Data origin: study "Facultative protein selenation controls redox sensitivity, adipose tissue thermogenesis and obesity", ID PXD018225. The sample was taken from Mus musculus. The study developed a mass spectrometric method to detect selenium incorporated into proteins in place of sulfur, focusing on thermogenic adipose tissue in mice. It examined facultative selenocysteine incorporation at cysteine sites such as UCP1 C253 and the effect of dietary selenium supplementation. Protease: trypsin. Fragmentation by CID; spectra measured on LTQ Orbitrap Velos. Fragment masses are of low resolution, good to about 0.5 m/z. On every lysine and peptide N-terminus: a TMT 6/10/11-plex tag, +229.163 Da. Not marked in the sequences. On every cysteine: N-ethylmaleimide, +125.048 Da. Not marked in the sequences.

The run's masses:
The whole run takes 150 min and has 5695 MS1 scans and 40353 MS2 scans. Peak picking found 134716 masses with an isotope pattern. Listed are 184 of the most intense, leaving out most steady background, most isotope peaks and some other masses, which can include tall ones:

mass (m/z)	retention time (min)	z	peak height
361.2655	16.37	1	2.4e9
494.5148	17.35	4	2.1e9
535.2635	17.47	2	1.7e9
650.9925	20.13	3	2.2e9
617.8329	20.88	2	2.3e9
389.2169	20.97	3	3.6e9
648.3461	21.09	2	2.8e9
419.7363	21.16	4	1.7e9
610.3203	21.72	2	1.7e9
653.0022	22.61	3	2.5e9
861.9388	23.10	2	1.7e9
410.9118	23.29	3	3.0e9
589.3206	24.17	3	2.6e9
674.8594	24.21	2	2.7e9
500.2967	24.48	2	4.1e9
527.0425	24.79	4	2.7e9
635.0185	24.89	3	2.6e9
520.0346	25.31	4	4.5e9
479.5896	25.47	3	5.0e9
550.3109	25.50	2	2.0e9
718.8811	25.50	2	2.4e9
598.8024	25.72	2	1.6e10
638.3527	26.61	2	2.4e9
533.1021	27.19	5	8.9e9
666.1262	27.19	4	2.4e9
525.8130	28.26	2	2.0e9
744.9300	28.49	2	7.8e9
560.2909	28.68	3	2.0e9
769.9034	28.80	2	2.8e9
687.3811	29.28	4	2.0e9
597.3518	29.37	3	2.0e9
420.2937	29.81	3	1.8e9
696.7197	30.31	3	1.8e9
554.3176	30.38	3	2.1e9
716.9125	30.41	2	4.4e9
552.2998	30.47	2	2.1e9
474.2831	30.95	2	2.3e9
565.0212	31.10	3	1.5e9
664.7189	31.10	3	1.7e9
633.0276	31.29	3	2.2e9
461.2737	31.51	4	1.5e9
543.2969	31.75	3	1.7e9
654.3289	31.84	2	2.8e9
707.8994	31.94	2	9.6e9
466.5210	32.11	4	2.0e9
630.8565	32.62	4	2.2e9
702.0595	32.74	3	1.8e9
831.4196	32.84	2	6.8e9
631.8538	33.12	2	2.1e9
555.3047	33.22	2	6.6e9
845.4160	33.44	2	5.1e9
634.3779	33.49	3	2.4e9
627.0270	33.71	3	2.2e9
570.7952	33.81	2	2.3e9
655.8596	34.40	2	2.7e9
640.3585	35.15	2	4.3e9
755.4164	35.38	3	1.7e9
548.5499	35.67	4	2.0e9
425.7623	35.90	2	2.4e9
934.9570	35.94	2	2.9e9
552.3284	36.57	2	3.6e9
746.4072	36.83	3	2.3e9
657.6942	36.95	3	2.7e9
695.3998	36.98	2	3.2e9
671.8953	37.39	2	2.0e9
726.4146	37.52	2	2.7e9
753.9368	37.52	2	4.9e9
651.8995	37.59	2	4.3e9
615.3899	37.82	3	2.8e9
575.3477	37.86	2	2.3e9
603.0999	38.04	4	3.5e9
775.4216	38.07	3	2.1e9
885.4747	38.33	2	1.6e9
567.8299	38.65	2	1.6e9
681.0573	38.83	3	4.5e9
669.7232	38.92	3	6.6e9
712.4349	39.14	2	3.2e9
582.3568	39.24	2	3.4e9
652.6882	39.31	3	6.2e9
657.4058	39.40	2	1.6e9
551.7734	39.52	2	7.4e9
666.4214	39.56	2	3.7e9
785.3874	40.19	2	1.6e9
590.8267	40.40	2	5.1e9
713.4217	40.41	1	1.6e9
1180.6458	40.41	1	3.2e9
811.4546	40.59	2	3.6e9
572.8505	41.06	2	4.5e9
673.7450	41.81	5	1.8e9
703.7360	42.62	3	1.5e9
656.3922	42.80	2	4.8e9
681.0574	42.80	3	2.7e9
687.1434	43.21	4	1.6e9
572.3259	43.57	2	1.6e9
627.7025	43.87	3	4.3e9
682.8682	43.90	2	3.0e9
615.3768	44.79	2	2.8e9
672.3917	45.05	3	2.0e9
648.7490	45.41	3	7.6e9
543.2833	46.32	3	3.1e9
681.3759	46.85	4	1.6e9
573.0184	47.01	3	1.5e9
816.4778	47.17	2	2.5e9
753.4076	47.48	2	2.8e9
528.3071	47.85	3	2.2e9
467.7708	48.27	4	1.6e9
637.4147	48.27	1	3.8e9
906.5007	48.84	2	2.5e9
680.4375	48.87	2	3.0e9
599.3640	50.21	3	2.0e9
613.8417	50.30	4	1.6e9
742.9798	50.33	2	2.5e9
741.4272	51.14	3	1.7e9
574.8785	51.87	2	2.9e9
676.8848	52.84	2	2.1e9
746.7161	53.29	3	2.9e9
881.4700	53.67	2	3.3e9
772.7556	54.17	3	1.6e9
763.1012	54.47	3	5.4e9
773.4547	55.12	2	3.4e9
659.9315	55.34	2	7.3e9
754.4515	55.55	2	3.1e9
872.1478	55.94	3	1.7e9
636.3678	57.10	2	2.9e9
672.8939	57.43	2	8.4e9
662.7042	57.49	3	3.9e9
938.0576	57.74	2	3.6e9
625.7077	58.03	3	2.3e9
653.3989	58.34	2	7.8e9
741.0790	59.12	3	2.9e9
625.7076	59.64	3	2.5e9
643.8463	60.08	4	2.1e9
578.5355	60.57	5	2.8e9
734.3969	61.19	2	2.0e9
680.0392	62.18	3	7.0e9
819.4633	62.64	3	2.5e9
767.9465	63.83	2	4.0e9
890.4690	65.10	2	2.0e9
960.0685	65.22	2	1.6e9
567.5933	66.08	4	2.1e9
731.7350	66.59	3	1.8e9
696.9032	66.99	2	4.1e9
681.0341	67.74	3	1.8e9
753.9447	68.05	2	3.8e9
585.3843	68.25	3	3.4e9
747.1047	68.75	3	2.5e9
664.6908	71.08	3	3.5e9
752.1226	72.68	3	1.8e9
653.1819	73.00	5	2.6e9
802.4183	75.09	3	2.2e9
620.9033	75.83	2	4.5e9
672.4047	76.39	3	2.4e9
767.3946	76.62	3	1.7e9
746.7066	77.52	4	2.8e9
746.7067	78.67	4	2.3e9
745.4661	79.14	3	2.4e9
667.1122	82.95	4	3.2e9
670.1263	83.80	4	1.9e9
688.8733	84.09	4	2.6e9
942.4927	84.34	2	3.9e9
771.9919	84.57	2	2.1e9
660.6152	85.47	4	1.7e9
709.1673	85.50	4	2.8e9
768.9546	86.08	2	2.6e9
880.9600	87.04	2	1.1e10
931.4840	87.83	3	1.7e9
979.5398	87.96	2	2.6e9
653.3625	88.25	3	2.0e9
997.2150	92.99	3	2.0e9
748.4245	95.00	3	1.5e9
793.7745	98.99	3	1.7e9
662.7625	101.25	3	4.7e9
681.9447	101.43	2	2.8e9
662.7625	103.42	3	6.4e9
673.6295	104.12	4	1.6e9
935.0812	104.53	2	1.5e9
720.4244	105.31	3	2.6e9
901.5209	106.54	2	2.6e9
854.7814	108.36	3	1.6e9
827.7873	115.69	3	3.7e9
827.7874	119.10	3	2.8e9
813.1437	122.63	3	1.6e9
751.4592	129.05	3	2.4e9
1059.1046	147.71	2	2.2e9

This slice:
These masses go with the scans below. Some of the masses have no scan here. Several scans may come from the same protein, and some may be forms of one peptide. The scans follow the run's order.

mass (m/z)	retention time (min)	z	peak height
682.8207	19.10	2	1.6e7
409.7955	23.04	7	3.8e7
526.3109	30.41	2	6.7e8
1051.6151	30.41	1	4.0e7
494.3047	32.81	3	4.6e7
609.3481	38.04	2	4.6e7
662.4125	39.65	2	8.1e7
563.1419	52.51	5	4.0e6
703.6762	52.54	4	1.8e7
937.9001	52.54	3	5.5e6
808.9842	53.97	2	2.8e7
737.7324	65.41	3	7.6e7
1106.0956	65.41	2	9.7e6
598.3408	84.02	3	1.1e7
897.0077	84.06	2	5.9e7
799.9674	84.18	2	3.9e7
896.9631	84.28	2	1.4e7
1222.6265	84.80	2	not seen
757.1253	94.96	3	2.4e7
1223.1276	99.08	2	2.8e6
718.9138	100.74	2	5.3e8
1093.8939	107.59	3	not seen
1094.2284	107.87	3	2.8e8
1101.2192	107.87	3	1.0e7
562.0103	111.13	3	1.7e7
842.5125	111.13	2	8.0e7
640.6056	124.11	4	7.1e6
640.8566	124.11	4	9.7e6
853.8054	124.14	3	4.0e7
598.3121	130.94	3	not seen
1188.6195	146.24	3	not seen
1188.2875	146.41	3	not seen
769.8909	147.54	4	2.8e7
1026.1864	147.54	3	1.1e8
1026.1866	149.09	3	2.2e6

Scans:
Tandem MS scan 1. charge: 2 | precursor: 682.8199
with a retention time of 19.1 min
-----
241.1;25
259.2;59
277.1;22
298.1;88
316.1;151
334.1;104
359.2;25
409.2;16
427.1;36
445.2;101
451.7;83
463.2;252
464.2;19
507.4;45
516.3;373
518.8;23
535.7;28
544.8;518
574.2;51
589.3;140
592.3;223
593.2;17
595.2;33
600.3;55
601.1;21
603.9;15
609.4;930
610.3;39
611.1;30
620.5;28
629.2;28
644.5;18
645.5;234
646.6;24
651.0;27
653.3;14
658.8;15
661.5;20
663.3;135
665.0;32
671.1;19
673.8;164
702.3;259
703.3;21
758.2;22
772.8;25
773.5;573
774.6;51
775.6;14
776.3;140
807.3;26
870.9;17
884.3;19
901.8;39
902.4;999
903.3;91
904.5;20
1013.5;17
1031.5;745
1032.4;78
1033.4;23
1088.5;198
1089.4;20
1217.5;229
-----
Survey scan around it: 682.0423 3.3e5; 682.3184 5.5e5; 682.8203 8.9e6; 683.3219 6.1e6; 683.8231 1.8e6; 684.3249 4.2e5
ID: ETELAEEGEE (near certain)
Source protein: Band 4.1-like protein 2 (Epb41l2, O70318)
Annotated peaks:
* 902.4 = b6
* 1031.5 = b7
* 773.5 = b5
* 702.3 = b4
* 463.2 = y4
* 1217.5 = b9
* 592.3 = y5
* 1088.5 = b8
* 673.8 = prec-H2O 2+
* 316.1 = y3-H2O
* 776.3 = y7
* 589.3 = b3
* 663.3 = y6
* 334.1 = y3
* 445.2 = y4-H2O
* 903.3 = b6 iso1
* 1032.4 = b7 iso1
* 259.2 = y2-H2O
* 774.6 = b5 iso1
* 574.2 = y5-H2O
* 359.2 = b1
* 277.1 = y2
* 703.3 = b4 iso1
* 1089.4 = b8 iso1
* 464.2 = y4 iso1
* 1013.5 = b7-H2O
* 593.2 = y5 iso1

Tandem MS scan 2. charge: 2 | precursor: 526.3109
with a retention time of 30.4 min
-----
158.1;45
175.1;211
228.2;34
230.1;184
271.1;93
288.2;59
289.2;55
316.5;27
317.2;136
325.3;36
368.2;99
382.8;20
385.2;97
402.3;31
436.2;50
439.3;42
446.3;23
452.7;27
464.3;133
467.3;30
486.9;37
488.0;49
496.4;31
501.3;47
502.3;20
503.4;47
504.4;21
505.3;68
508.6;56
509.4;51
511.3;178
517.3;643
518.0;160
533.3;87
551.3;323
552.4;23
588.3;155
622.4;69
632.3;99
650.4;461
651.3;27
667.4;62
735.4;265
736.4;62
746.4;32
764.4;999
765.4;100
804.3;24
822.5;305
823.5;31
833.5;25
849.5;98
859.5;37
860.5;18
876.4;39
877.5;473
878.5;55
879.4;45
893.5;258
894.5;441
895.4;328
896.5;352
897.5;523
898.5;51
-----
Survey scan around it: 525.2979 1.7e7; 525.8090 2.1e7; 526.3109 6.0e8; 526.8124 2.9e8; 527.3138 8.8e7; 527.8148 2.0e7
ID: SFSVNLR (near certain)
Source protein: Carbonyl reductase [NADPH] 2 (Cbr2, P08074)
Annotated peaks:
* 764.4 = b5
* 517.3 = prec-H2O 2+
* 877.5 = b6
* 650.4 = b4
* 551.3 = b3
* 735.4 = y6
* 175.1 = y1
* 588.3 = y5
* 317.2 = b1
* 464.3 = b2
* 765.4 = b5 iso1
* 632.3 = b4-H2O
* 368.2 = y6 2+
* 849.5 = a6
* 385.2 = y3-NH3
* 271.1 = y2-NH3
* 533.3 = b3-H2O
* 288.2 = y2
* 878.5 = b6 iso1
* 436.2 = a2
* 501.3 = y4
* 158.1 = y1-NH3
* 859.5 = b6-H2O
* 746.4 = b5-H2O
* 402.3 = y3
* 651.3 = b4 iso1
* 446.3 = b2-H2O
* 552.4 = b3 iso1
* 502.3 = y4 iso1

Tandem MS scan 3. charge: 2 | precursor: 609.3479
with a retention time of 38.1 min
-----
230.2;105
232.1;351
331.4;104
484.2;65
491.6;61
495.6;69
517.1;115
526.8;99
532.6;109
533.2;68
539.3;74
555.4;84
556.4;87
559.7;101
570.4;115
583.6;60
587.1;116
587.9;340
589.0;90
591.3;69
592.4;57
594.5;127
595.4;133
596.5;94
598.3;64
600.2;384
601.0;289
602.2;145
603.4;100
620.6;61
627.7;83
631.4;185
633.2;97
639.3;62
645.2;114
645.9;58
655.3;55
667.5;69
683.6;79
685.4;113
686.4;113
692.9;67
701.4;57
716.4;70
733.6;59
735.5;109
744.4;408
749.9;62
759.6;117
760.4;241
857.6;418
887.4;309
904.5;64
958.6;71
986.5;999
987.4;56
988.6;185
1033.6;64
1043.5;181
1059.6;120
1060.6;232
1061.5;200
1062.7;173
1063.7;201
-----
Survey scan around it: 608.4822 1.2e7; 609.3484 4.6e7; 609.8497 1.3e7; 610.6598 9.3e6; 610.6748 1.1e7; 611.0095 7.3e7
ID: TWNLIEGR (near certain)
Source protein: p21-activated protein kinase-interacting protein 1 (Pak1ip1, Q9DCE5)
Annotated peaks:
* 986.5 = b6
* 857.6 = b5
* 744.4 = b4
* 600.2 = prec-H2O 2+
* 232.1 = y2
* 887.4 = y7
* 631.4 = b3
* 1043.5 = b7
* 517.1 = b2
* 958.6 = a6
* 716.4 = a4
* 701.4 = y6
* 987.4 = b6 iso1

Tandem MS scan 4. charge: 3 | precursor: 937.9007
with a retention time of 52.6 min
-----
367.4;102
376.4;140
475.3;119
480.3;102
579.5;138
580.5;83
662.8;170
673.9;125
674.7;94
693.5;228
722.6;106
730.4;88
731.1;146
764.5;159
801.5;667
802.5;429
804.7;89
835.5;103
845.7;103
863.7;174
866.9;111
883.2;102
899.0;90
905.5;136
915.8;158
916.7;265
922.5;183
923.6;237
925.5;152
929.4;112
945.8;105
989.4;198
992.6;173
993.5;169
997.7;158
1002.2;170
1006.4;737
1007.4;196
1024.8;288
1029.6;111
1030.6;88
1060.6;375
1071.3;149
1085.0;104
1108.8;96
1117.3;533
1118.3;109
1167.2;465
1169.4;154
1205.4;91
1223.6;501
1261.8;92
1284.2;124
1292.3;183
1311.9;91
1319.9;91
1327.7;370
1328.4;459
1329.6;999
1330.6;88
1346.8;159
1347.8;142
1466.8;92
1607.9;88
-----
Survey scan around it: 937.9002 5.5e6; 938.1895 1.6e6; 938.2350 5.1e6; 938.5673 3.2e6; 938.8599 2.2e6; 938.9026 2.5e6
ID: HLVNAASPSVFLSTKPTQVK (near certain)
Source protein: C2 domain-containing protein 2 (C2cd2, E9Q3C1)
Annotated peaks:
* 1006.4 = b15 2+
* 801.5 = y5
* 1117.3 = y17 2+
* 1223.6 = y19 2+
* 1167.2 = y18 2+
* 802.5 = y5 iso1
* 1060.6 = y16 2+
* 1024.8 = y15 2+
* 693.5 = b4
* 989.4 = y14 2+
* 922.5 = b7
* 1346.8 = y8
* 764.5 = b5
* 1169.4 = b18 2+
* 1347.8 = y8 iso1
* 376.4 = y1
* 579.5 = b3
* 905.5 = b7-NH3
* 673.9 = y8 2+
* 475.3 = y2
* 945.8 = y13 2+
* 835.5 = b6
* 480.3 = b2

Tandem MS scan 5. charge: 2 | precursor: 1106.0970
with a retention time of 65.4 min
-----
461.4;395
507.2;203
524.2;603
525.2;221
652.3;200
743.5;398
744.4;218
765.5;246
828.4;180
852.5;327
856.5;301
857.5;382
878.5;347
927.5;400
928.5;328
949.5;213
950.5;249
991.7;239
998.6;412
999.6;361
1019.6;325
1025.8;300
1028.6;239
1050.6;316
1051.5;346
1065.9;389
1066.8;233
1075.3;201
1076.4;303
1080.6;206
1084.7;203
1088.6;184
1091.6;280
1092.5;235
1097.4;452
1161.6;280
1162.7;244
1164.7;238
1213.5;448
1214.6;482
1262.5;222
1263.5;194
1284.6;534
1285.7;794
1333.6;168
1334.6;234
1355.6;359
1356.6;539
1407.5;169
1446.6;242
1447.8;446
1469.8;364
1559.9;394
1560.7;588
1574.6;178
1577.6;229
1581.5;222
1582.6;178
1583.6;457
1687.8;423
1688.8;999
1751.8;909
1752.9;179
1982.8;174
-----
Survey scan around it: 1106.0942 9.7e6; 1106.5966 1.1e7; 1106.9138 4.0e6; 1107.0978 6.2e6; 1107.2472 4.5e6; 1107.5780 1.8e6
ID: SGSPANLAAYTALLQPHDR (near certain)
Source protein: Serine hydroxymethyltransferase, mitochondrial (Shmt2, Q9CZN7)
Annotated peaks:
* 524.2 = y4
* 1284.6 = y11
* 1097.4 = prec-H2O 2+
* 1213.5 = y10
* 1687.8 = b15
* 998.6 = b9
* 927.5 = b8
* 743.5 = b6
* 461.4 = b3
* 1559.9 = b14
* 1355.6 = y12
* 878.5 = y7
* 1050.6 = y9
* 856.5 = b7
* 1161.6 = b10
* 765.5 = y6
* 1162.7 = b10 iso1
* 1446.6 = b13
* 1262.5 = b11
* 525.2 = y4 iso1
* 744.4 = b6 iso1
* 949.5 = y8
* 507.2 = y4-NH3
* 652.3 = y5
* 1263.5 = b11 iso1
* 828.4 = a7
* 1333.6 = b12

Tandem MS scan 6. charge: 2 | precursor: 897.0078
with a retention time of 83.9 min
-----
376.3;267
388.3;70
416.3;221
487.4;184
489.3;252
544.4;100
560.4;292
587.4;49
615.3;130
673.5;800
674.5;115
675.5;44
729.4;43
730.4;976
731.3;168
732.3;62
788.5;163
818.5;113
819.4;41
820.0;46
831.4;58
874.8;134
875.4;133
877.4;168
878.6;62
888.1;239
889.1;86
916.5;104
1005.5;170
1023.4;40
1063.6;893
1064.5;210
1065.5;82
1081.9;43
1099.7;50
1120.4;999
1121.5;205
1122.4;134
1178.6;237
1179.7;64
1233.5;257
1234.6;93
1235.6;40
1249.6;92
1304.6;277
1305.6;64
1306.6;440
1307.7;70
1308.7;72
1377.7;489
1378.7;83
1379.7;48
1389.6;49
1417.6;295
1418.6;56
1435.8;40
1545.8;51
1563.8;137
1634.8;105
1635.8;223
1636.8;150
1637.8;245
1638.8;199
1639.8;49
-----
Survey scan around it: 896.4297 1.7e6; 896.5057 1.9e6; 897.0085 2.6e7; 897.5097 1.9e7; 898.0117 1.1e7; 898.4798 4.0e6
ID: WAGADFQDIALK (near certain)
Source protein: P2X purinoceptor 5 (P2rx5, Q91VE2)
Annotated peaks:
* 1120.4 = b8
* 730.4 = b5
* 1063.6 = y7
* 673.5 = y4
* 1377.7 = y11
* 1306.6 = y10
* 1417.6 = b11
* 560.4 = y3
* 1304.6 = b10
* 376.3 = y1
* 1233.5 = b9
* 489.3 = y2
* 888.1 = prec-H2O 2+
* 1178.6 = y8
* 416.3 = b1
* 1064.5 = y7 iso1
* 1121.5 = b8 iso1
* 487.4 = b2
* 1005.5 = b7
* 731.3 = b5 iso1
* 877.4 = b6
* 788.5 = y5
* 615.3 = b4
* 674.5 = y4 iso1
* 916.5 = y6
* 544.4 = b3
* 1234.6 = b9 iso1
* 1249.6 = y9
* 1378.7 = y11 iso1
* 388.3 = a1
* 1307.7 = y10 iso1
* 1179.7 = y8 iso1
* 1305.6 = b10 iso1
* 1418.6 = b11 iso1
* 587.4 = a4
* 1389.6 = a11

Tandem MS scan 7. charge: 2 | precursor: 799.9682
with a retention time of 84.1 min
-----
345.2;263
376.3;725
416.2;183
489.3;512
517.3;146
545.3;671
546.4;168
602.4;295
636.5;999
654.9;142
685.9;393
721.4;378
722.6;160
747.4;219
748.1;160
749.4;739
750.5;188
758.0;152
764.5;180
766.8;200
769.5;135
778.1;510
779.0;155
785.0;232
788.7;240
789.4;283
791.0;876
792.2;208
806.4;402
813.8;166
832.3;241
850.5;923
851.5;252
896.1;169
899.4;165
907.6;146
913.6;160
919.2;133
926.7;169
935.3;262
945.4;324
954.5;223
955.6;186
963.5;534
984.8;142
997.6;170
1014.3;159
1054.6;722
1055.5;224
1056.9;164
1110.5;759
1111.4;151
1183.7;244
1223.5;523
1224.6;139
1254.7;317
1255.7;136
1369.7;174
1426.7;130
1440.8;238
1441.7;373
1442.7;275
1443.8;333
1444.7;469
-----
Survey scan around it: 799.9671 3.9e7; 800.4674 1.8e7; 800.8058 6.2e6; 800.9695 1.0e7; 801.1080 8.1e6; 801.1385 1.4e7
ID: DAEGFTIFIK (near certain)
Source protein: P2X purinoceptor 5 (P2rx5, Q91VE2)
Annotated peaks:
* 636.5 = y3
* 850.5 = y5
* 791.0 = prec-H2O 2+
* 1110.5 = b8
* 749.4 = b5
* 376.3 = y1
* 1054.6 = y7
* 545.3 = b3
* 963.5 = b7
* 1223.5 = b9
* 489.3 = y2
* 1254.7 = y9
* 602.4 = b4
* 345.2 = b1
* 851.5 = y5 iso1
* 1183.7 = y8
* 832.3 = b6-H2O
* 1055.5 = y7 iso1
* 750.5 = b5 iso1
* 416.2 = b2
* 997.6 = y6
* 546.4 = b3 iso1
* 1111.4 = b8 iso1
* 517.3 = a3
* 1224.6 = b9 iso1
* 1255.7 = y9 iso1

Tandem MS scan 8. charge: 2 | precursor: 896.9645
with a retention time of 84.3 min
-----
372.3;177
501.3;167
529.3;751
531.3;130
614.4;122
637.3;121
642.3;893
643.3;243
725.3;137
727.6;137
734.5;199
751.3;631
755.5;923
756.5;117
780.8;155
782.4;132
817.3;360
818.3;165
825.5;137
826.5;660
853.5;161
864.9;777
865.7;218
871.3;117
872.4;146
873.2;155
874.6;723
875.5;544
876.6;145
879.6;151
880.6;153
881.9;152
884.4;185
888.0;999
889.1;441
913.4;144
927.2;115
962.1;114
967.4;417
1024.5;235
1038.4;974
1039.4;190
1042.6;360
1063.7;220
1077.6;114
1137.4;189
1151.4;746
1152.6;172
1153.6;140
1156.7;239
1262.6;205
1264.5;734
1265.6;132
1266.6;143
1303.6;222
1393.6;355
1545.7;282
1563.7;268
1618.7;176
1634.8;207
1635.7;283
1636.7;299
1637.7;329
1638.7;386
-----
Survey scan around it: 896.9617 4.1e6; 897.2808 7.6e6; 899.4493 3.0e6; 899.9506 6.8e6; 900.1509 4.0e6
ID: GLELIASENFCSR (near certain)
Source protein: Serine hydroxymethyltransferase, mitochondrial (Shmt2, Q9CZN7)
Annotated peaks:
* 888.0 = prec-H2O 2+
* 1038.4 = y8
* 755.5 = b5
* 642.3 = b4
* 529.3 = b3
* 1151.4 = y9
* 1264.5 = y10
* 826.5 = b6
* 751.3 = y5
* 967.4 = y7
* 1042.6 = b8
* 1393.6 = y11
* 643.3 = b4 iso1
* 1156.7 = b9
* 1024.5 = b8-H2O
* 1303.6 = b10
* 1039.4 = y8 iso1
* 372.3 = a2
* 1618.7 = b12
* 1152.6 = y9 iso1
* 501.3 = a3
* 913.4 = b7
* 1265.6 = y10 iso1
* 614.4 = a4
* 637.3 = y4
* 756.5 = b5 iso1

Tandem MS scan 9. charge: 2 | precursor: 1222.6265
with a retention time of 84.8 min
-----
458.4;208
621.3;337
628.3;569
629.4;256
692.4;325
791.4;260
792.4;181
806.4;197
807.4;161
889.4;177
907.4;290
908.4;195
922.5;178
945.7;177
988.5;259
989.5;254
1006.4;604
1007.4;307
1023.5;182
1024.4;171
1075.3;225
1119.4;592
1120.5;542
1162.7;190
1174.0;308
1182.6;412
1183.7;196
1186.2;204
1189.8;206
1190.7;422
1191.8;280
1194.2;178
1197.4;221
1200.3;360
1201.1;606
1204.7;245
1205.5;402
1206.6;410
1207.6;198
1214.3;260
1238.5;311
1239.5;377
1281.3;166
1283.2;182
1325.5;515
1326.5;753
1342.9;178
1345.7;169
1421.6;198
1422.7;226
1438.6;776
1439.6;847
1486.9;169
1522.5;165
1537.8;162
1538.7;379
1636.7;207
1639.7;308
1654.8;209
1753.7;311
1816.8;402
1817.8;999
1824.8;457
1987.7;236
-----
ID: DLYANTVLSGGTTMYPGIADR (likely) or DLYANTVLSGGTTMYPGLADR (long shot)
Source protein: Actin, cytoplasmic 1 (Actb, P60710) (or a close relative)
Annotated peaks for the first candidate:
* 1439.6 = y14 iso1
* 1438.6 = y14
* 1006.4 = b7
* 1119.4 = b8
* 628.3 = y6
* 1325.5 = y13
* 1206.6 = b9
* 1816.8 = b15
* 621.3 = b3
* 692.4 = b4
* 1238.5 = y12
* 1007.4 = b7 iso1
* 907.4 = b6
* 791.4 = y7
* 988.5 = b7-H2O
* 629.4 = y6 iso1
* 458.4 = b2
* 1636.7 = b14-NH3
* 1207.6 = b9 iso1
* 1421.6 = b12
* 806.4 = b5
* 908.4 = b6 iso1
* 1023.5 = y9
* 922.5 = y8
* 889.4 = b6-H2O
* 1522.5 = b13
* 1537.8 = y15

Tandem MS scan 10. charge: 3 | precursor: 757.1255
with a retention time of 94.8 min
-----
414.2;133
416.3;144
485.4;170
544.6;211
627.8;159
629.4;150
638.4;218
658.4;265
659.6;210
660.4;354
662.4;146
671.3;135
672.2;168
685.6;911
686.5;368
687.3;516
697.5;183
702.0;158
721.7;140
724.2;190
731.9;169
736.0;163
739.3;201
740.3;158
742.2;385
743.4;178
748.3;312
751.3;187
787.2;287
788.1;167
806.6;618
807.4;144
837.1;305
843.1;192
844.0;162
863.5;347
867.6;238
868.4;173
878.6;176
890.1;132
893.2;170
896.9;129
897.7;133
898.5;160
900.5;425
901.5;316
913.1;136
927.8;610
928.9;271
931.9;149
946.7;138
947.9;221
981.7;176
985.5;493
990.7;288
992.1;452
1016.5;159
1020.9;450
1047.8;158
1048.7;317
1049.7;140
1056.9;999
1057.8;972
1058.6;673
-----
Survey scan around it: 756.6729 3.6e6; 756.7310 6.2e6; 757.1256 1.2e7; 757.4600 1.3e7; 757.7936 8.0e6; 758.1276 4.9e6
ID: ALAVLAEKDLELEQLR (near certain)
Source protein: GRIP and coiled-coil domain-containing protein 1 (Gcc1, Q9D4H2)
Annotated peaks:
* 685.6 = b9 2+
* 806.6 = b11 2+
* 927.8 = b13 2+
* 687.3 = y9 2+
* 985.5 = y15 2+
* 900.5 = y7
* 742.2 = b10 2+
* 863.5 = b12 2+
* 787.2 = y11 2+ or y6
* 658.4 = y5
* 697.5 = b5
* 893.2 = y13 2+
* 485.4 = b3
* 627.8 = b8 2+
* 416.3 = y3
* 897.7 = b7
* 414.2 = b2

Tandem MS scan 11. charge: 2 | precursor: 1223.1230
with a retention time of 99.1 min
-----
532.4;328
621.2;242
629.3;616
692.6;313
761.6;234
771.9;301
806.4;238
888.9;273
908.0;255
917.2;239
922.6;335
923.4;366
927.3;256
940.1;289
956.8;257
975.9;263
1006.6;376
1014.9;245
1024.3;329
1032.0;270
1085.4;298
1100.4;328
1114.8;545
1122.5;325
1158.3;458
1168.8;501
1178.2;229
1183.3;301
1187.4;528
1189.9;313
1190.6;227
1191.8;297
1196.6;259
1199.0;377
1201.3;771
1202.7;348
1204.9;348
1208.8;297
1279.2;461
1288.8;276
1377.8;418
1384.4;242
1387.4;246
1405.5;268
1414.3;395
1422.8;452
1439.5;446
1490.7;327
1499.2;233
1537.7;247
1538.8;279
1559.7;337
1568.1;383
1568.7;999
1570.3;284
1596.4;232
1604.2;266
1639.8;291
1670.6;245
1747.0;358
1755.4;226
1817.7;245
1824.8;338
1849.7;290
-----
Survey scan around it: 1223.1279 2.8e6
ID: no peptide assigned

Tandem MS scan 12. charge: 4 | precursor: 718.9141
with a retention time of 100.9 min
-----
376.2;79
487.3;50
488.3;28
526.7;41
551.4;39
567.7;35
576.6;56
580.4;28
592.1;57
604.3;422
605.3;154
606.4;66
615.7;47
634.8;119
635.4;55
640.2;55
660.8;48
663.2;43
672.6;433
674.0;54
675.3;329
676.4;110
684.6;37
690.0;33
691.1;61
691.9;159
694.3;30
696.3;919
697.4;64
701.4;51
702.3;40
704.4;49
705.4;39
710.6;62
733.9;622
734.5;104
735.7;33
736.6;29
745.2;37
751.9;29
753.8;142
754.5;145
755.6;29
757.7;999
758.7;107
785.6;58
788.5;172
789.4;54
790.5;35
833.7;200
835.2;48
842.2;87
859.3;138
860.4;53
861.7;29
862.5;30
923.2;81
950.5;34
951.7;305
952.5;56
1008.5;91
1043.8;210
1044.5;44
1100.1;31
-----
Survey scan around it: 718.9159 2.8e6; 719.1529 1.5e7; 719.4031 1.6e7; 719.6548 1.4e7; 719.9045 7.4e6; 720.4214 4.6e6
ID: unknown

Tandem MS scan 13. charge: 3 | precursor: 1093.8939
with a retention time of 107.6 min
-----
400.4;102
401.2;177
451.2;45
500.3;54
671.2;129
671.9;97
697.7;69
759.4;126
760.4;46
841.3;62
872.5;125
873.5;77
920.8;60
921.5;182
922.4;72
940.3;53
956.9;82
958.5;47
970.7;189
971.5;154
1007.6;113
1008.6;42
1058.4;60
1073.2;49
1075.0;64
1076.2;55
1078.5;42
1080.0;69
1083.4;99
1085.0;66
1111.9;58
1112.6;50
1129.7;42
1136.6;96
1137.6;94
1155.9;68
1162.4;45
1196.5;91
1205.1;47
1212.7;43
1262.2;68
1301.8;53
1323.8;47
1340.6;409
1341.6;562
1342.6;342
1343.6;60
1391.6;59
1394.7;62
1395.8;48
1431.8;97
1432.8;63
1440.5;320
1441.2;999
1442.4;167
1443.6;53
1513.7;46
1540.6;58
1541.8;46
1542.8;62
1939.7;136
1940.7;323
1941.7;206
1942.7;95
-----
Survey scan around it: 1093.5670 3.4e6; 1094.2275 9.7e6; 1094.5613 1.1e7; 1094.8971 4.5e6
ID: VAPPNADLEQEFQDGVPNASVIMQVPER (near certain)
Source protein: Isoform 2 of Mitochondrial fission factor (Mff, Q6PCP5-2) (or a close relative)
Annotated peaks:
* 1340.6 = y12
* 1440.5 = b25 2+ or y26 2+
* 970.7 = b16 2+
* 401.2 = y3
* 971.5 = y8
* 671.2 = y12 2+
* 759.4 = y6
* 872.5 = y7
* 1007.6 = b8
* 400.4 = b2
* 1136.6 = b9
* 873.5 = y7 iso1
* 1058.4 = y9
* 500.3 = y4
* 1112.6 = y10-NH3
* 1323.8 = y12-NH3
* 760.4 = y6 iso1
* 1129.7 = y10

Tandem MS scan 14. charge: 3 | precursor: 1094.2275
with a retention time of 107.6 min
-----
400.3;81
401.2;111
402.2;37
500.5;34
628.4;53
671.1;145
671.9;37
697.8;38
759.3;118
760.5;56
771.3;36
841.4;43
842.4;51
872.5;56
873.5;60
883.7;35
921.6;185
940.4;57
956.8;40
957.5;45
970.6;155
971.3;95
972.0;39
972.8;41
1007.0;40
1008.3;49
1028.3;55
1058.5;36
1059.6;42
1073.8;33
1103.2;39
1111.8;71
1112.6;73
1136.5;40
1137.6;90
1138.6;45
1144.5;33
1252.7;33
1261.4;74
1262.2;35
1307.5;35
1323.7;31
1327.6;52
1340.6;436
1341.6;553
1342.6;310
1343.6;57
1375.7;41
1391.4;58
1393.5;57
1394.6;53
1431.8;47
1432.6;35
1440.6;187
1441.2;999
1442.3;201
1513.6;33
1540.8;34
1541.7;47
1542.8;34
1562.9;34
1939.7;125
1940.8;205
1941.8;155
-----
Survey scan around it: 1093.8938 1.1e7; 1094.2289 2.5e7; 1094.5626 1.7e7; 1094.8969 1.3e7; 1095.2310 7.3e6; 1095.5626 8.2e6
ID: VAPPN(deam)ADLEQEFQDGVPNASVIMQVPER (toss-up) or VAPPNADLEQ(deam)EFQDGVPNASVIMQVPER (long shot) or VAPPNADLEQEFQDGVPNASVIMQVPER at M+1 (long shot)
Source protein: Isoform 2 of Mitochondrial fission factor (Mff, Q6PCP5-2) (or a close relative), if the peptide is right
Annotated peaks for the first candidate:
* 1340.6 = y12
* 1940.8 = b16
* 1440.6 = b25 2+
* 921.6 = b15 2+
* 1941.8 = b16 iso1
* 970.6 = b16 2+
* 671.1 = y12 2+
* 759.3 = y6
* 401.2 = y3
* 971.3 = y8
* 1137.6 = b9
* 400.3 = b2
* 1391.4 = b24 2+
* 760.5 = y6 iso1
* 872.5 = y7
* 628.4 = y5
* 1431.8 = b25-H2O 2+
* 1541.7 = b12
* 1138.6 = b9 iso1
* 1103.2 = b19-H2O 2+
* 402.2 = y3 iso1
* 1058.5 = y9
* 1542.8 = b12 iso1
* 1252.7 = b22-H2O 2+
* 1323.7 = y12-NH3

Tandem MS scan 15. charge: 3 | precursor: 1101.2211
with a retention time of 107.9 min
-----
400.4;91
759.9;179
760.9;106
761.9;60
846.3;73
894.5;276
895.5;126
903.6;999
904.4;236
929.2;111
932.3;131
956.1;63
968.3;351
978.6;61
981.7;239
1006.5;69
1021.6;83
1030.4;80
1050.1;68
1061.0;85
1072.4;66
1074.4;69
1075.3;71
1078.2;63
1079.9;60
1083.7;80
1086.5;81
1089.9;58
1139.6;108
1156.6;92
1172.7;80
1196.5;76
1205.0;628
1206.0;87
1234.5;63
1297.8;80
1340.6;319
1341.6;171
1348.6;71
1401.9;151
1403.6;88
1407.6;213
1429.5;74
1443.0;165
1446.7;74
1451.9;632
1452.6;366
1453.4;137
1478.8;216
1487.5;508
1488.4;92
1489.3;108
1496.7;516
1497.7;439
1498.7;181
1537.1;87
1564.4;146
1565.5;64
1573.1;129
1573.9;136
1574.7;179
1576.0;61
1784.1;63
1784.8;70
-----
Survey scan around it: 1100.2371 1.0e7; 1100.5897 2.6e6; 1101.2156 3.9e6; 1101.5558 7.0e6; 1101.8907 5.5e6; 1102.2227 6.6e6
ID: VAPPNADLEQEFQDGVPNASVIMQVPER with a sodium ion in place of a proton (+21.982 Da) (unlocalised) (toss-up)
Source protein: Isoform 2 of Mitochondrial fission factor (Mff, Q6PCP5-2) (or a close relative), if the peptide is right
Annotated peaks:
* 903.6 = b14 2+
* 1451.9 = y26 2+
* 1205.0 = y21 2+
* 1496.7 = y14
* 1487.5 = y27 2+
* 1497.7 = y14 iso1
* 1340.6 = y12
* 894.5 = b7
* 981.7 = b16 2+
* 1341.6 = y12 iso1
* 1401.9 = b24 2+
* 1564.4 = b27 2+
* 932.3 = b15 2+
* 895.5 = b7 iso1
* 400.4 = b2
* 1403.6 = y25 2+
* 1297.8 = y23 2+
* 1030.4 = b17 2+
* 1072.4 = y19 2+
* 1078.2 = b18-H2O 2+

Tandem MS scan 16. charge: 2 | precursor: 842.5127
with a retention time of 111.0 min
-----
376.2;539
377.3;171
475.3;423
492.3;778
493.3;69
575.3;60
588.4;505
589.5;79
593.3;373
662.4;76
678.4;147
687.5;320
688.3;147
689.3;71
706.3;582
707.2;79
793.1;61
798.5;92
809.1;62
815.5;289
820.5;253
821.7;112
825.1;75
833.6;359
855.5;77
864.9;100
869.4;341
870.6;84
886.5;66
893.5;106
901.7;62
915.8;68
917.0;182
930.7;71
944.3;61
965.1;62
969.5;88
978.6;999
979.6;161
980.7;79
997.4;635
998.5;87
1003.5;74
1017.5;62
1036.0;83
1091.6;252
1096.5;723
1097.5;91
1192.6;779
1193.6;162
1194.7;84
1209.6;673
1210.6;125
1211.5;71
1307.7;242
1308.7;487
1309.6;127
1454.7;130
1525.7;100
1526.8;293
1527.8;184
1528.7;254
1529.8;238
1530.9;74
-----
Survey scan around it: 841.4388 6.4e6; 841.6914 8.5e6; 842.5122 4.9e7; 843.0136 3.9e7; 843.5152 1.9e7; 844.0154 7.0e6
ID: FDTIYQVLVK (near certain)
Source protein: E3 ubiquitin/ISG15 ligase TRIM25 (Trim25, Q61510)
Annotated peaks:
* 978.6 = y6
* 1192.6 = y8
* 492.3 = b2
* 1096.5 = b7
* 1209.6 = b8
* 997.4 = b6
* 706.3 = b4
* 376.2 = y1
* 588.4 = y3
* 1308.7 = b9
* 475.3 = y2
* 593.3 = b3
* 833.6 = prec-H2O 2+
* 869.4 = b5
* 687.5 = y4
* 815.5 = y5
* 1091.6 = y7
* 1307.7 = y9
* 1193.6 = y8 iso1
* 979.6 = y6 iso1
* 678.4 = a4
* 1309.6 = b9 iso1
* 1210.6 = b8 iso1
* 798.5 = y5-NH3
* 1097.5 = b7 iso1
* 998.5 = b6 iso1
* 870.6 = b5 iso1
* 707.2 = b4 iso1
* 589.5 = y3 iso1
* 493.3 = b2 iso1
* 575.3 = b3-H2O

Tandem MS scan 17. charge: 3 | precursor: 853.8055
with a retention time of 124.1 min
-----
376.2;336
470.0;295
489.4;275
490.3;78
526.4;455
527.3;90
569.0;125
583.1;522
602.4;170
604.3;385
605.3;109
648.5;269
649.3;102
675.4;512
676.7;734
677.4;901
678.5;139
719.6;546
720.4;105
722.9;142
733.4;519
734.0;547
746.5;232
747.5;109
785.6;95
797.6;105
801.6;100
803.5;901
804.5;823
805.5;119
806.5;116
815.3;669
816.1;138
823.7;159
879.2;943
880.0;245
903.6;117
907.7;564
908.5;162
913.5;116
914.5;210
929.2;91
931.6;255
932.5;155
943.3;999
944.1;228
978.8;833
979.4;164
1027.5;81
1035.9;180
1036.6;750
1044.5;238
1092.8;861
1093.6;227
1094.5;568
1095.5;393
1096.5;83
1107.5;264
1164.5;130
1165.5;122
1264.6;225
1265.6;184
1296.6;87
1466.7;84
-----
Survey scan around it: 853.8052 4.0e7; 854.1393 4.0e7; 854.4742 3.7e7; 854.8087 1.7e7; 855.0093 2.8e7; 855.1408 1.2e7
ID: IDLDHDLIMGIYQGAADLK (near certain)
Source protein: E3 ubiquitin/ISG15 ligase TRIM25 (Trim25, Q61510)
Annotated peaks:
* 943.3 = b15 2+
* 879.2 = b13 2+
* 803.5 = y6
* 1092.8 = b18 2+
* 978.8 = b16 2+
* 676.7 = b10 2+
* 815.3 = b12 2+
* 1094.5 = y8
* 907.7 = b14 2+
* 583.1 = b8 2+
* 733.4 = b11 2+
* 675.4 = y4
* 526.4 = b7 2+
* 1095.5 = y8 iso1
* 604.3 = y3 or y9 2+
* 376.2 = y1
* 470.0 = b6 2+
* 489.4 = y2
* 648.5 = b9 2+
* 931.6 = y7
* 746.5 = y5
* 1264.6 = y10
* 914.5 = y7-NH3
* 1265.6 = y10 iso1
* 1035.9 = b17 2+
* 932.5 = y7 iso1
* 913.5 = y7-H2O
* 747.5 = y5 iso1
* 785.6 = y6-H2O
* 1027.5 = b17-NH3 2+ or b17-H2O 2+
* 490.3 = y2 iso1

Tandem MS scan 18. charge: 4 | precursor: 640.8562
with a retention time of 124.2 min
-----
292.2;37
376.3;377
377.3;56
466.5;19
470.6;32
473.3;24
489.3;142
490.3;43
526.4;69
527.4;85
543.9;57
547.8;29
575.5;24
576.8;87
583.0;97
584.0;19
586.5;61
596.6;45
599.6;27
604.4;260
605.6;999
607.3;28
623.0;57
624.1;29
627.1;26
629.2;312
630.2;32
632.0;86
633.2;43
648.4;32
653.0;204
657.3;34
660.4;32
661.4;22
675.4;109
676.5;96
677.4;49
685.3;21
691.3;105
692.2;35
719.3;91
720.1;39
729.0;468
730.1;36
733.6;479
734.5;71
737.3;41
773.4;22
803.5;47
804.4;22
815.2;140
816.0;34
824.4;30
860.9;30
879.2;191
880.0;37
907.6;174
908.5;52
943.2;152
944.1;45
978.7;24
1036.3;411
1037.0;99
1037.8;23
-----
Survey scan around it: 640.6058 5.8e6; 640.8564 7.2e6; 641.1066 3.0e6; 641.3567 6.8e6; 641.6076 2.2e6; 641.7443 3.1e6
ID: IDLDHDLIMGIYQGAADLK at M+1 (near certain)
Source protein: E3 ubiquitin/ISG15 ligase TRIM25 (Trim25, Q61510)
Annotated peaks:
* 733.6 = b11 2+
* 1036.3 = b17 2+
* 376.3 = y1
* 604.4 = y3
* 879.2 = b13 2+
* 907.6 = b14 2+
* 943.2 = b15 2+
* 489.3 = y2
* 815.2 = b12 2+
* 675.4 = y4
* 583.0 = b8 2+
* 377.3 = y1 iso1
* 803.5 = y6
* 490.3 = y2 iso1
* 648.4 = b9 2+
* 978.7 = b16 2+
* 804.4 = y6 iso1

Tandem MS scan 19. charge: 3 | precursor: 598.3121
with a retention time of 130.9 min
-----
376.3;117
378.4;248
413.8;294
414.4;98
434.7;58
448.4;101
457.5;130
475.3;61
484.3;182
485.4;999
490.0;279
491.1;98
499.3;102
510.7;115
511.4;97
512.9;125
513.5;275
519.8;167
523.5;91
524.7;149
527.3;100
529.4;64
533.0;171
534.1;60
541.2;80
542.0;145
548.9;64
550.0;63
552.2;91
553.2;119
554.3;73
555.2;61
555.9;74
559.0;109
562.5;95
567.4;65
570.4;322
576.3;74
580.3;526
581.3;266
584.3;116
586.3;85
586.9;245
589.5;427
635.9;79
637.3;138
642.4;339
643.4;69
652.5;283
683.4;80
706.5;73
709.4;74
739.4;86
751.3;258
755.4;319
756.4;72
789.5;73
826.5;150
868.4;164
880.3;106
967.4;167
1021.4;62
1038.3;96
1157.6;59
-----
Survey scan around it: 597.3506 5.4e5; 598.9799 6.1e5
Same neutral mass as scan 8, in a different charge state, but 47 min later. Recurring here: scan 8's b3, b4, b5, b6, y4, y5, y7 and y8.
ID: GLELIASENFCSR (near certain)
Source protein: Serine hydroxymethyltransferase, mitochondrial (Shmt2, Q9CZN7)
Annotated peaks:
* 642.4 = b4
* 755.4 = b5
* 413.8 = b6 2+
* 652.5 = b10 2+
* 751.3 = y5
* 484.3 = y7 2+
* 967.4 = y7
* 519.8 = y8 2+
* 826.5 = b6
* 637.3 = y4
* 457.5 = b7 2+
* 512.9 = b8-H2O 2+
* 376.3 = y5 2+
* 880.3 = y6
* 448.4 = b7-H2O 2+
* 1038.3 = y8
* 576.3 = y9 2+
* 756.4 = b5 iso1
* 567.4 = y9-H2O 2+
* 529.4 = b3
* 1021.4 = y8-NH3
* 475.3 = y7-H2O 2+

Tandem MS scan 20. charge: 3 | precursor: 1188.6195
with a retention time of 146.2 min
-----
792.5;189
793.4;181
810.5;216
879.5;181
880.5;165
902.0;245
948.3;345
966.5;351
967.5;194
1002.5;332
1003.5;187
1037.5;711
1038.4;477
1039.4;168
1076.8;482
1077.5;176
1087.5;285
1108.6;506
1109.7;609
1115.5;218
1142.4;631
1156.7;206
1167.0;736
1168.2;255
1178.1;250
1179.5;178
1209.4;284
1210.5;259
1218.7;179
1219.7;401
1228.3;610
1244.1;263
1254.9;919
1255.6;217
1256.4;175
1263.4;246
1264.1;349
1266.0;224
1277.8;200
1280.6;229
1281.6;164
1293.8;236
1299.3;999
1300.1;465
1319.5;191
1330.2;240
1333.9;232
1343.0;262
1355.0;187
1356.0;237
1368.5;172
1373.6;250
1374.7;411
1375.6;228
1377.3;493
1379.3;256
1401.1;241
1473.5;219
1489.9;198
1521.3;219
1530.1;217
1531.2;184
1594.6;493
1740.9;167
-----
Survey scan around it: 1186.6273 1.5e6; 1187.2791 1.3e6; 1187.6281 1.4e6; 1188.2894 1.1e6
ID: EKLCYVALDFEQEMATAASSSSLEK at M+1 (likely) or EKLCYVALDFEQ(deam)EMATAASSSSLEK (long shot)
Source protein: Actin, cytoplasmic 1 (Actb, P60710) (or a close relative)
Annotated peaks for the first candidate:
* 1299.3 = b18 2+
* 1037.5 = y8
* 1142.4 = b14 2+
* 1228.3 = b16 2+
* 1108.6 = y9
* 1594.6 = b24 2+
* 1377.3 = b20-H2O 2+
* 1076.8 = b13 2+
* 1038.4 = y8 iso1
* 966.5 = y7
* 1264.1 = b17 2+
* 948.3 = b11 2+
* 1087.5 = y18 2+
* 1209.4 = y10
* 1343.0 = b19 2+
* 1210.5 = y10 iso1
* 1280.6 = y11
* 1473.5 = b22 2+
* 1530.1 = b23 2+
* 967.5 = y7 iso1
* 1319.5 = b6
* 792.5 = y5
* 879.5 = y6
* 1281.6 = y11 iso1

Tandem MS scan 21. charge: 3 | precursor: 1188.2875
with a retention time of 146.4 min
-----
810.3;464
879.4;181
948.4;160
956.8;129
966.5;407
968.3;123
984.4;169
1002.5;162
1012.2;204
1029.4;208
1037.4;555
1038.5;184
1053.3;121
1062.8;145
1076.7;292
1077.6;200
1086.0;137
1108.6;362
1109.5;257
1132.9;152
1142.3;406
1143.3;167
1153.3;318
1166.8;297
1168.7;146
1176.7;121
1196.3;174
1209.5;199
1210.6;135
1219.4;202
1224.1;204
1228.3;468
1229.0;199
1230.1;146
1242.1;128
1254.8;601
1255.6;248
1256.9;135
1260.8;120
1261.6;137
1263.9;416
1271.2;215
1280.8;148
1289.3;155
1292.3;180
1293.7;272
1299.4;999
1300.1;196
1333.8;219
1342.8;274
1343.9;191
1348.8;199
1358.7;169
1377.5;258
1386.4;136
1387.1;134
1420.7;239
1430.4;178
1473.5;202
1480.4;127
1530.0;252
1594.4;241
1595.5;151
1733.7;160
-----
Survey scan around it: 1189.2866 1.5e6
ID: EKLCYVALDFEQEMATAASSSSLEK (near certain)
Source protein: Actin, cytoplasmic 1 (Actb, P60710) (or a close relative)
Annotated peaks:
* 1299.4 = b18 2+
* 1254.8 = b17-H2O 2+
* 1037.4 = y8
* 1228.3 = b16 2+
* 810.3 = b9 2+
* 1263.9 = b17 2+
* 966.5 = y7
* 1142.3 = b14 2+
* 1108.6 = y9
* 1076.7 = b13 2+
* 1342.8 = b19 2+
* 1109.5 = y9 iso1
* 1530.0 = b23 2+
* 1333.8 = b19-H2O 2+
* 1012.2 = b12 2+
* 1473.5 = b22 2+
* 1209.5 = y10
* 1038.5 = y8 iso1
* 879.4 = y6
* 948.4 = y7-H2O or b11 2+
* 1280.8 = y11
* 1168.7 = b15-H2O 2+
* 1386.4 = b20 2+
* 1210.6 = y10 iso1

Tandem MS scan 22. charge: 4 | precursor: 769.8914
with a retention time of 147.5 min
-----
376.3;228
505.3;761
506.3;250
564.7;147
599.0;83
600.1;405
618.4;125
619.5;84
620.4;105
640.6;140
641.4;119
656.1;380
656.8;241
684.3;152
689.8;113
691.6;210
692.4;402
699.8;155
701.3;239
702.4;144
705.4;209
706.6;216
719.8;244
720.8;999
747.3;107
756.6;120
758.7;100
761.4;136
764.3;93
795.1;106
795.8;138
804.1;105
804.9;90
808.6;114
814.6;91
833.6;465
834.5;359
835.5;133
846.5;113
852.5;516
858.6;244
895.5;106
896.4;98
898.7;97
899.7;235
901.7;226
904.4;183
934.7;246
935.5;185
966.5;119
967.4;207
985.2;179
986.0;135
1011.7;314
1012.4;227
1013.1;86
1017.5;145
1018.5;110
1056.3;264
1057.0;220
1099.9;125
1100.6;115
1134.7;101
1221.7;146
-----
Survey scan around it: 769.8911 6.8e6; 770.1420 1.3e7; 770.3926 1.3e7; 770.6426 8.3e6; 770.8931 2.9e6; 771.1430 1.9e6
Compared with scan 21, this peptide measures about 486.30 Da lighter. Shared peaks include scan 21's y7. Shifted by that mass, divided by the ion's charge: scan 21's b16 2+ to 985.2 (b14 2+ here), b18 2+ to 1056.3 (b16 2+ here).
ID: LCYVALDFEQEMATAASSSSLEK (near certain)
Source protein: Actin, cytoplasmic 1 (Actb, P60710) (or a close relative)
Annotated peaks:
* 505.3 = y2
* 833.6 = b11 2+ or b4
* 1011.7 = b15-H2O 2+
* 1056.3 = b16 2+
* 506.3 = y2 iso1
* 934.7 = b13 2+
* 899.7 = y15 2+
* 376.3 = y1
* 706.6 = y12 2+
* 705.4 = y4
* 904.4 = b5
* 985.2 = b14 2+
* 1017.5 = b6
* 618.4 = y3
* 966.5 = y7
* 1018.5 = b6 iso1

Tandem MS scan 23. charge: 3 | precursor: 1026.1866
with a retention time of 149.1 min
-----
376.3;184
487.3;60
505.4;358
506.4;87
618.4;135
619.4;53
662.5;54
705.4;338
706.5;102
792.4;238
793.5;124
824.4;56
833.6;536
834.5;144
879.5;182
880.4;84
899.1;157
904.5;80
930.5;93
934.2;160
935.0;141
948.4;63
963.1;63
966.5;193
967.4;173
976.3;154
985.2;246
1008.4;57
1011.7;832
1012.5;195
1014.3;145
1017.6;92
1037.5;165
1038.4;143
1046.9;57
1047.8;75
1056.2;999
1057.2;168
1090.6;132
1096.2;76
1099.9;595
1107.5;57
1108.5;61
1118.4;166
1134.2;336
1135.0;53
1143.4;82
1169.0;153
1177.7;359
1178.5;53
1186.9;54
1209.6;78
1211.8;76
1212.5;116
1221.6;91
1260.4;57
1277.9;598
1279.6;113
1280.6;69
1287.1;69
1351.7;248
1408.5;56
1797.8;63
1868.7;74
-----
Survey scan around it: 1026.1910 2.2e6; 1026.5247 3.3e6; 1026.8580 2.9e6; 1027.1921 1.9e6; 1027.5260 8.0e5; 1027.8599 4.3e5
The same neutral mass as scan 22, in a different charge state, but 2 min later. Shared peaks include scan 22's b13 2+, b14 2+, b16 2+, y1, y2, y3, y4 and y7.
ID: LCYVALDFEQEMATAASSSSLEK (near certain)
Source protein: Actin, cytoplasmic 1 (Actb, P60710) (or a close relative)
Annotated peaks:
* 1056.2 = b16 2+
* 1011.7 = b15-H2O 2+
* 1277.9 = b21-H2O 2+
* 1099.9 = b17 2+
* 833.6 = b11 2+ or b4
* 1177.7 = b19-H2O 2+
* 505.4 = y2
* 705.4 = y4
* 1134.2 = b18-H2O 2+
* 985.2 = b14 2+
* 792.4 = y5
* 966.5 = y7
* 376.3 = y1
* 879.5 = y6
* 1037.5 = y8
* 934.2 = b13 2+
* 899.1 = b12 2+
* 976.3 = b14-H2O 2+ or b14-NH3 2+
* 618.4 = y3
* 1090.6 = y9-H2O or b17-H2O 2+
* 793.5 = y5 iso1
* 1279.6 = b8
* 1017.6 = b6
* 506.4 = y2 iso1
* 880.4 = y6 iso1
* 1143.4 = b18 2+
* 904.5 = b5
* 1209.6 = y10
* 1287.1 = b21 2+
* 1797.8 = y15
* 948.4 = y7-H2O
* 1108.5 = y9
* 487.3 = y2-H2O
* 1046.9 = b16-H2O 2+
* 824.4 = b11-H2O 2+
* 1408.5 = b9
* 619.4 = y3 iso1

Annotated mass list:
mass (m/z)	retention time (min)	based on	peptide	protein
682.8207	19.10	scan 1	ETELAEEGEE	Epb41l2
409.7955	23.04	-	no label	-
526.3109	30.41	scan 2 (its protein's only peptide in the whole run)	SFSVNLR	Cbr2 (rests on one peptide)
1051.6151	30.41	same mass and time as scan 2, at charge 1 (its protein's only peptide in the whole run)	SFSVNLR	Cbr2 (rests on one peptide)
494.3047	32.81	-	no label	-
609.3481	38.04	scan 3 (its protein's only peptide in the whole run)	TWNLIEGR	Pak1ip1 (rests on one peptide)
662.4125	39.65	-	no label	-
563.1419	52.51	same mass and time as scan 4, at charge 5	HLVNAASPSVFLSTKPTQVK	C2cd2
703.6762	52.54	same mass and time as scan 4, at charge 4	HLVNAASPSVFLSTKPTQVK	C2cd2
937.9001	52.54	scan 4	HLVNAASPSVFLSTKPTQVK	C2cd2
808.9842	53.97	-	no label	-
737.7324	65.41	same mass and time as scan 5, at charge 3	SGSPANLAAYTALLQPHDR	Shmt2
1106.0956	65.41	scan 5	SGSPANLAAYTALLQPHDR	Shmt2
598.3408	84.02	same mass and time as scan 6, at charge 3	WAGADFQDIALK	P2rx5
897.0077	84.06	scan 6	WAGADFQDIALK	P2rx5
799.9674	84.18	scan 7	DAEGFTIFIK	P2rx5
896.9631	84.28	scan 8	GLELIASENFCSR	Shmt2
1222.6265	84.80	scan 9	DLYANTVLSGGTTMYPGIADR (I or L uncertain)	Actb (or a close relative)
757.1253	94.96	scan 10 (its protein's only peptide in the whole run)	ALAVLAEKDLELEQLR	Gcc1 (rests on one peptide)
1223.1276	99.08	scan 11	no label	-
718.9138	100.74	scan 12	no label	-
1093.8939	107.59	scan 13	VAPPNADLEQEFQDGVPNASVIMQVPER	Mff (or a close relative)
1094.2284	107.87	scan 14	VAPPN(deam)ADLEQEFQDGVPNASVIMQVPER (only a guess)	Mff (or a close relative), if the peptide is right
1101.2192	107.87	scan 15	VAPPNADLEQEFQDGVPNASVIMQVPER and a sodium ion in place of a proton (+21.982 Da), position not fixed by the fragments (only a guess)	Mff (or a close relative), if the peptide is right
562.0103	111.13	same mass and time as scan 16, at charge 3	FDTIYQVLVK	Trim25
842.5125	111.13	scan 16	FDTIYQVLVK	Trim25
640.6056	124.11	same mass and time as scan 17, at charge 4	IDLDHDLIMGIYQGAADLK	Trim25
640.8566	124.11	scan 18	IDLDHDLIMGIYQGAADLK at M+1	Trim25
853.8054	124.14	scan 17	IDLDHDLIMGIYQGAADLK	Trim25
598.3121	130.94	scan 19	GLELIASENFCSR	Shmt2
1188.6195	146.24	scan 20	EKLCYVALDFEQEMATAASSSSLEK at M+1 (uncertain)	Actb (or a close relative)
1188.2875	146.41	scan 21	EKLCYVALDFEQEMATAASSSSLEK	Actb (or a close relative)
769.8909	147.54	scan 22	LCYVALDFEQEMATAASSSSLEK	Actb (or a close relative)
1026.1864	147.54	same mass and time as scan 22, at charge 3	LCYVALDFEQEMATAASSSSLEK	Actb (or a close relative)
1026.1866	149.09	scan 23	LCYVALDFEQEMATAASSSSLEK	Actb (or a close relative)

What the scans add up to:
- Scans 5, 8 and 19: 2 peptides of Serine hydroxymethyltransferase, mitochondrial (Shmt2, Q9CZN7). These scans cover residues 70-82 and 142-160 of its 504 residues.
- Scans 6 and 7: 2 peptides of P2X purinoceptor 5 (P2rx5, Q91VE2). These scans cover residues 184-193 and 240-251 of its 455 residues.
- Scans 9, 20, 21, 22 and 23: 3 peptides of Actin, cytoplasmic 1 (Actb, P60710). These scans cover residues 214-238 and 292-312 of its 375 residues. Each could also come from a close relative.
- Scans 16, 17 and 18: 2 peptides of E3 ubiquitin/ISG15 ligase TRIM25 (Trim25, Q61510). These scans cover residues 273-282 and 326-344 of its 634 residues.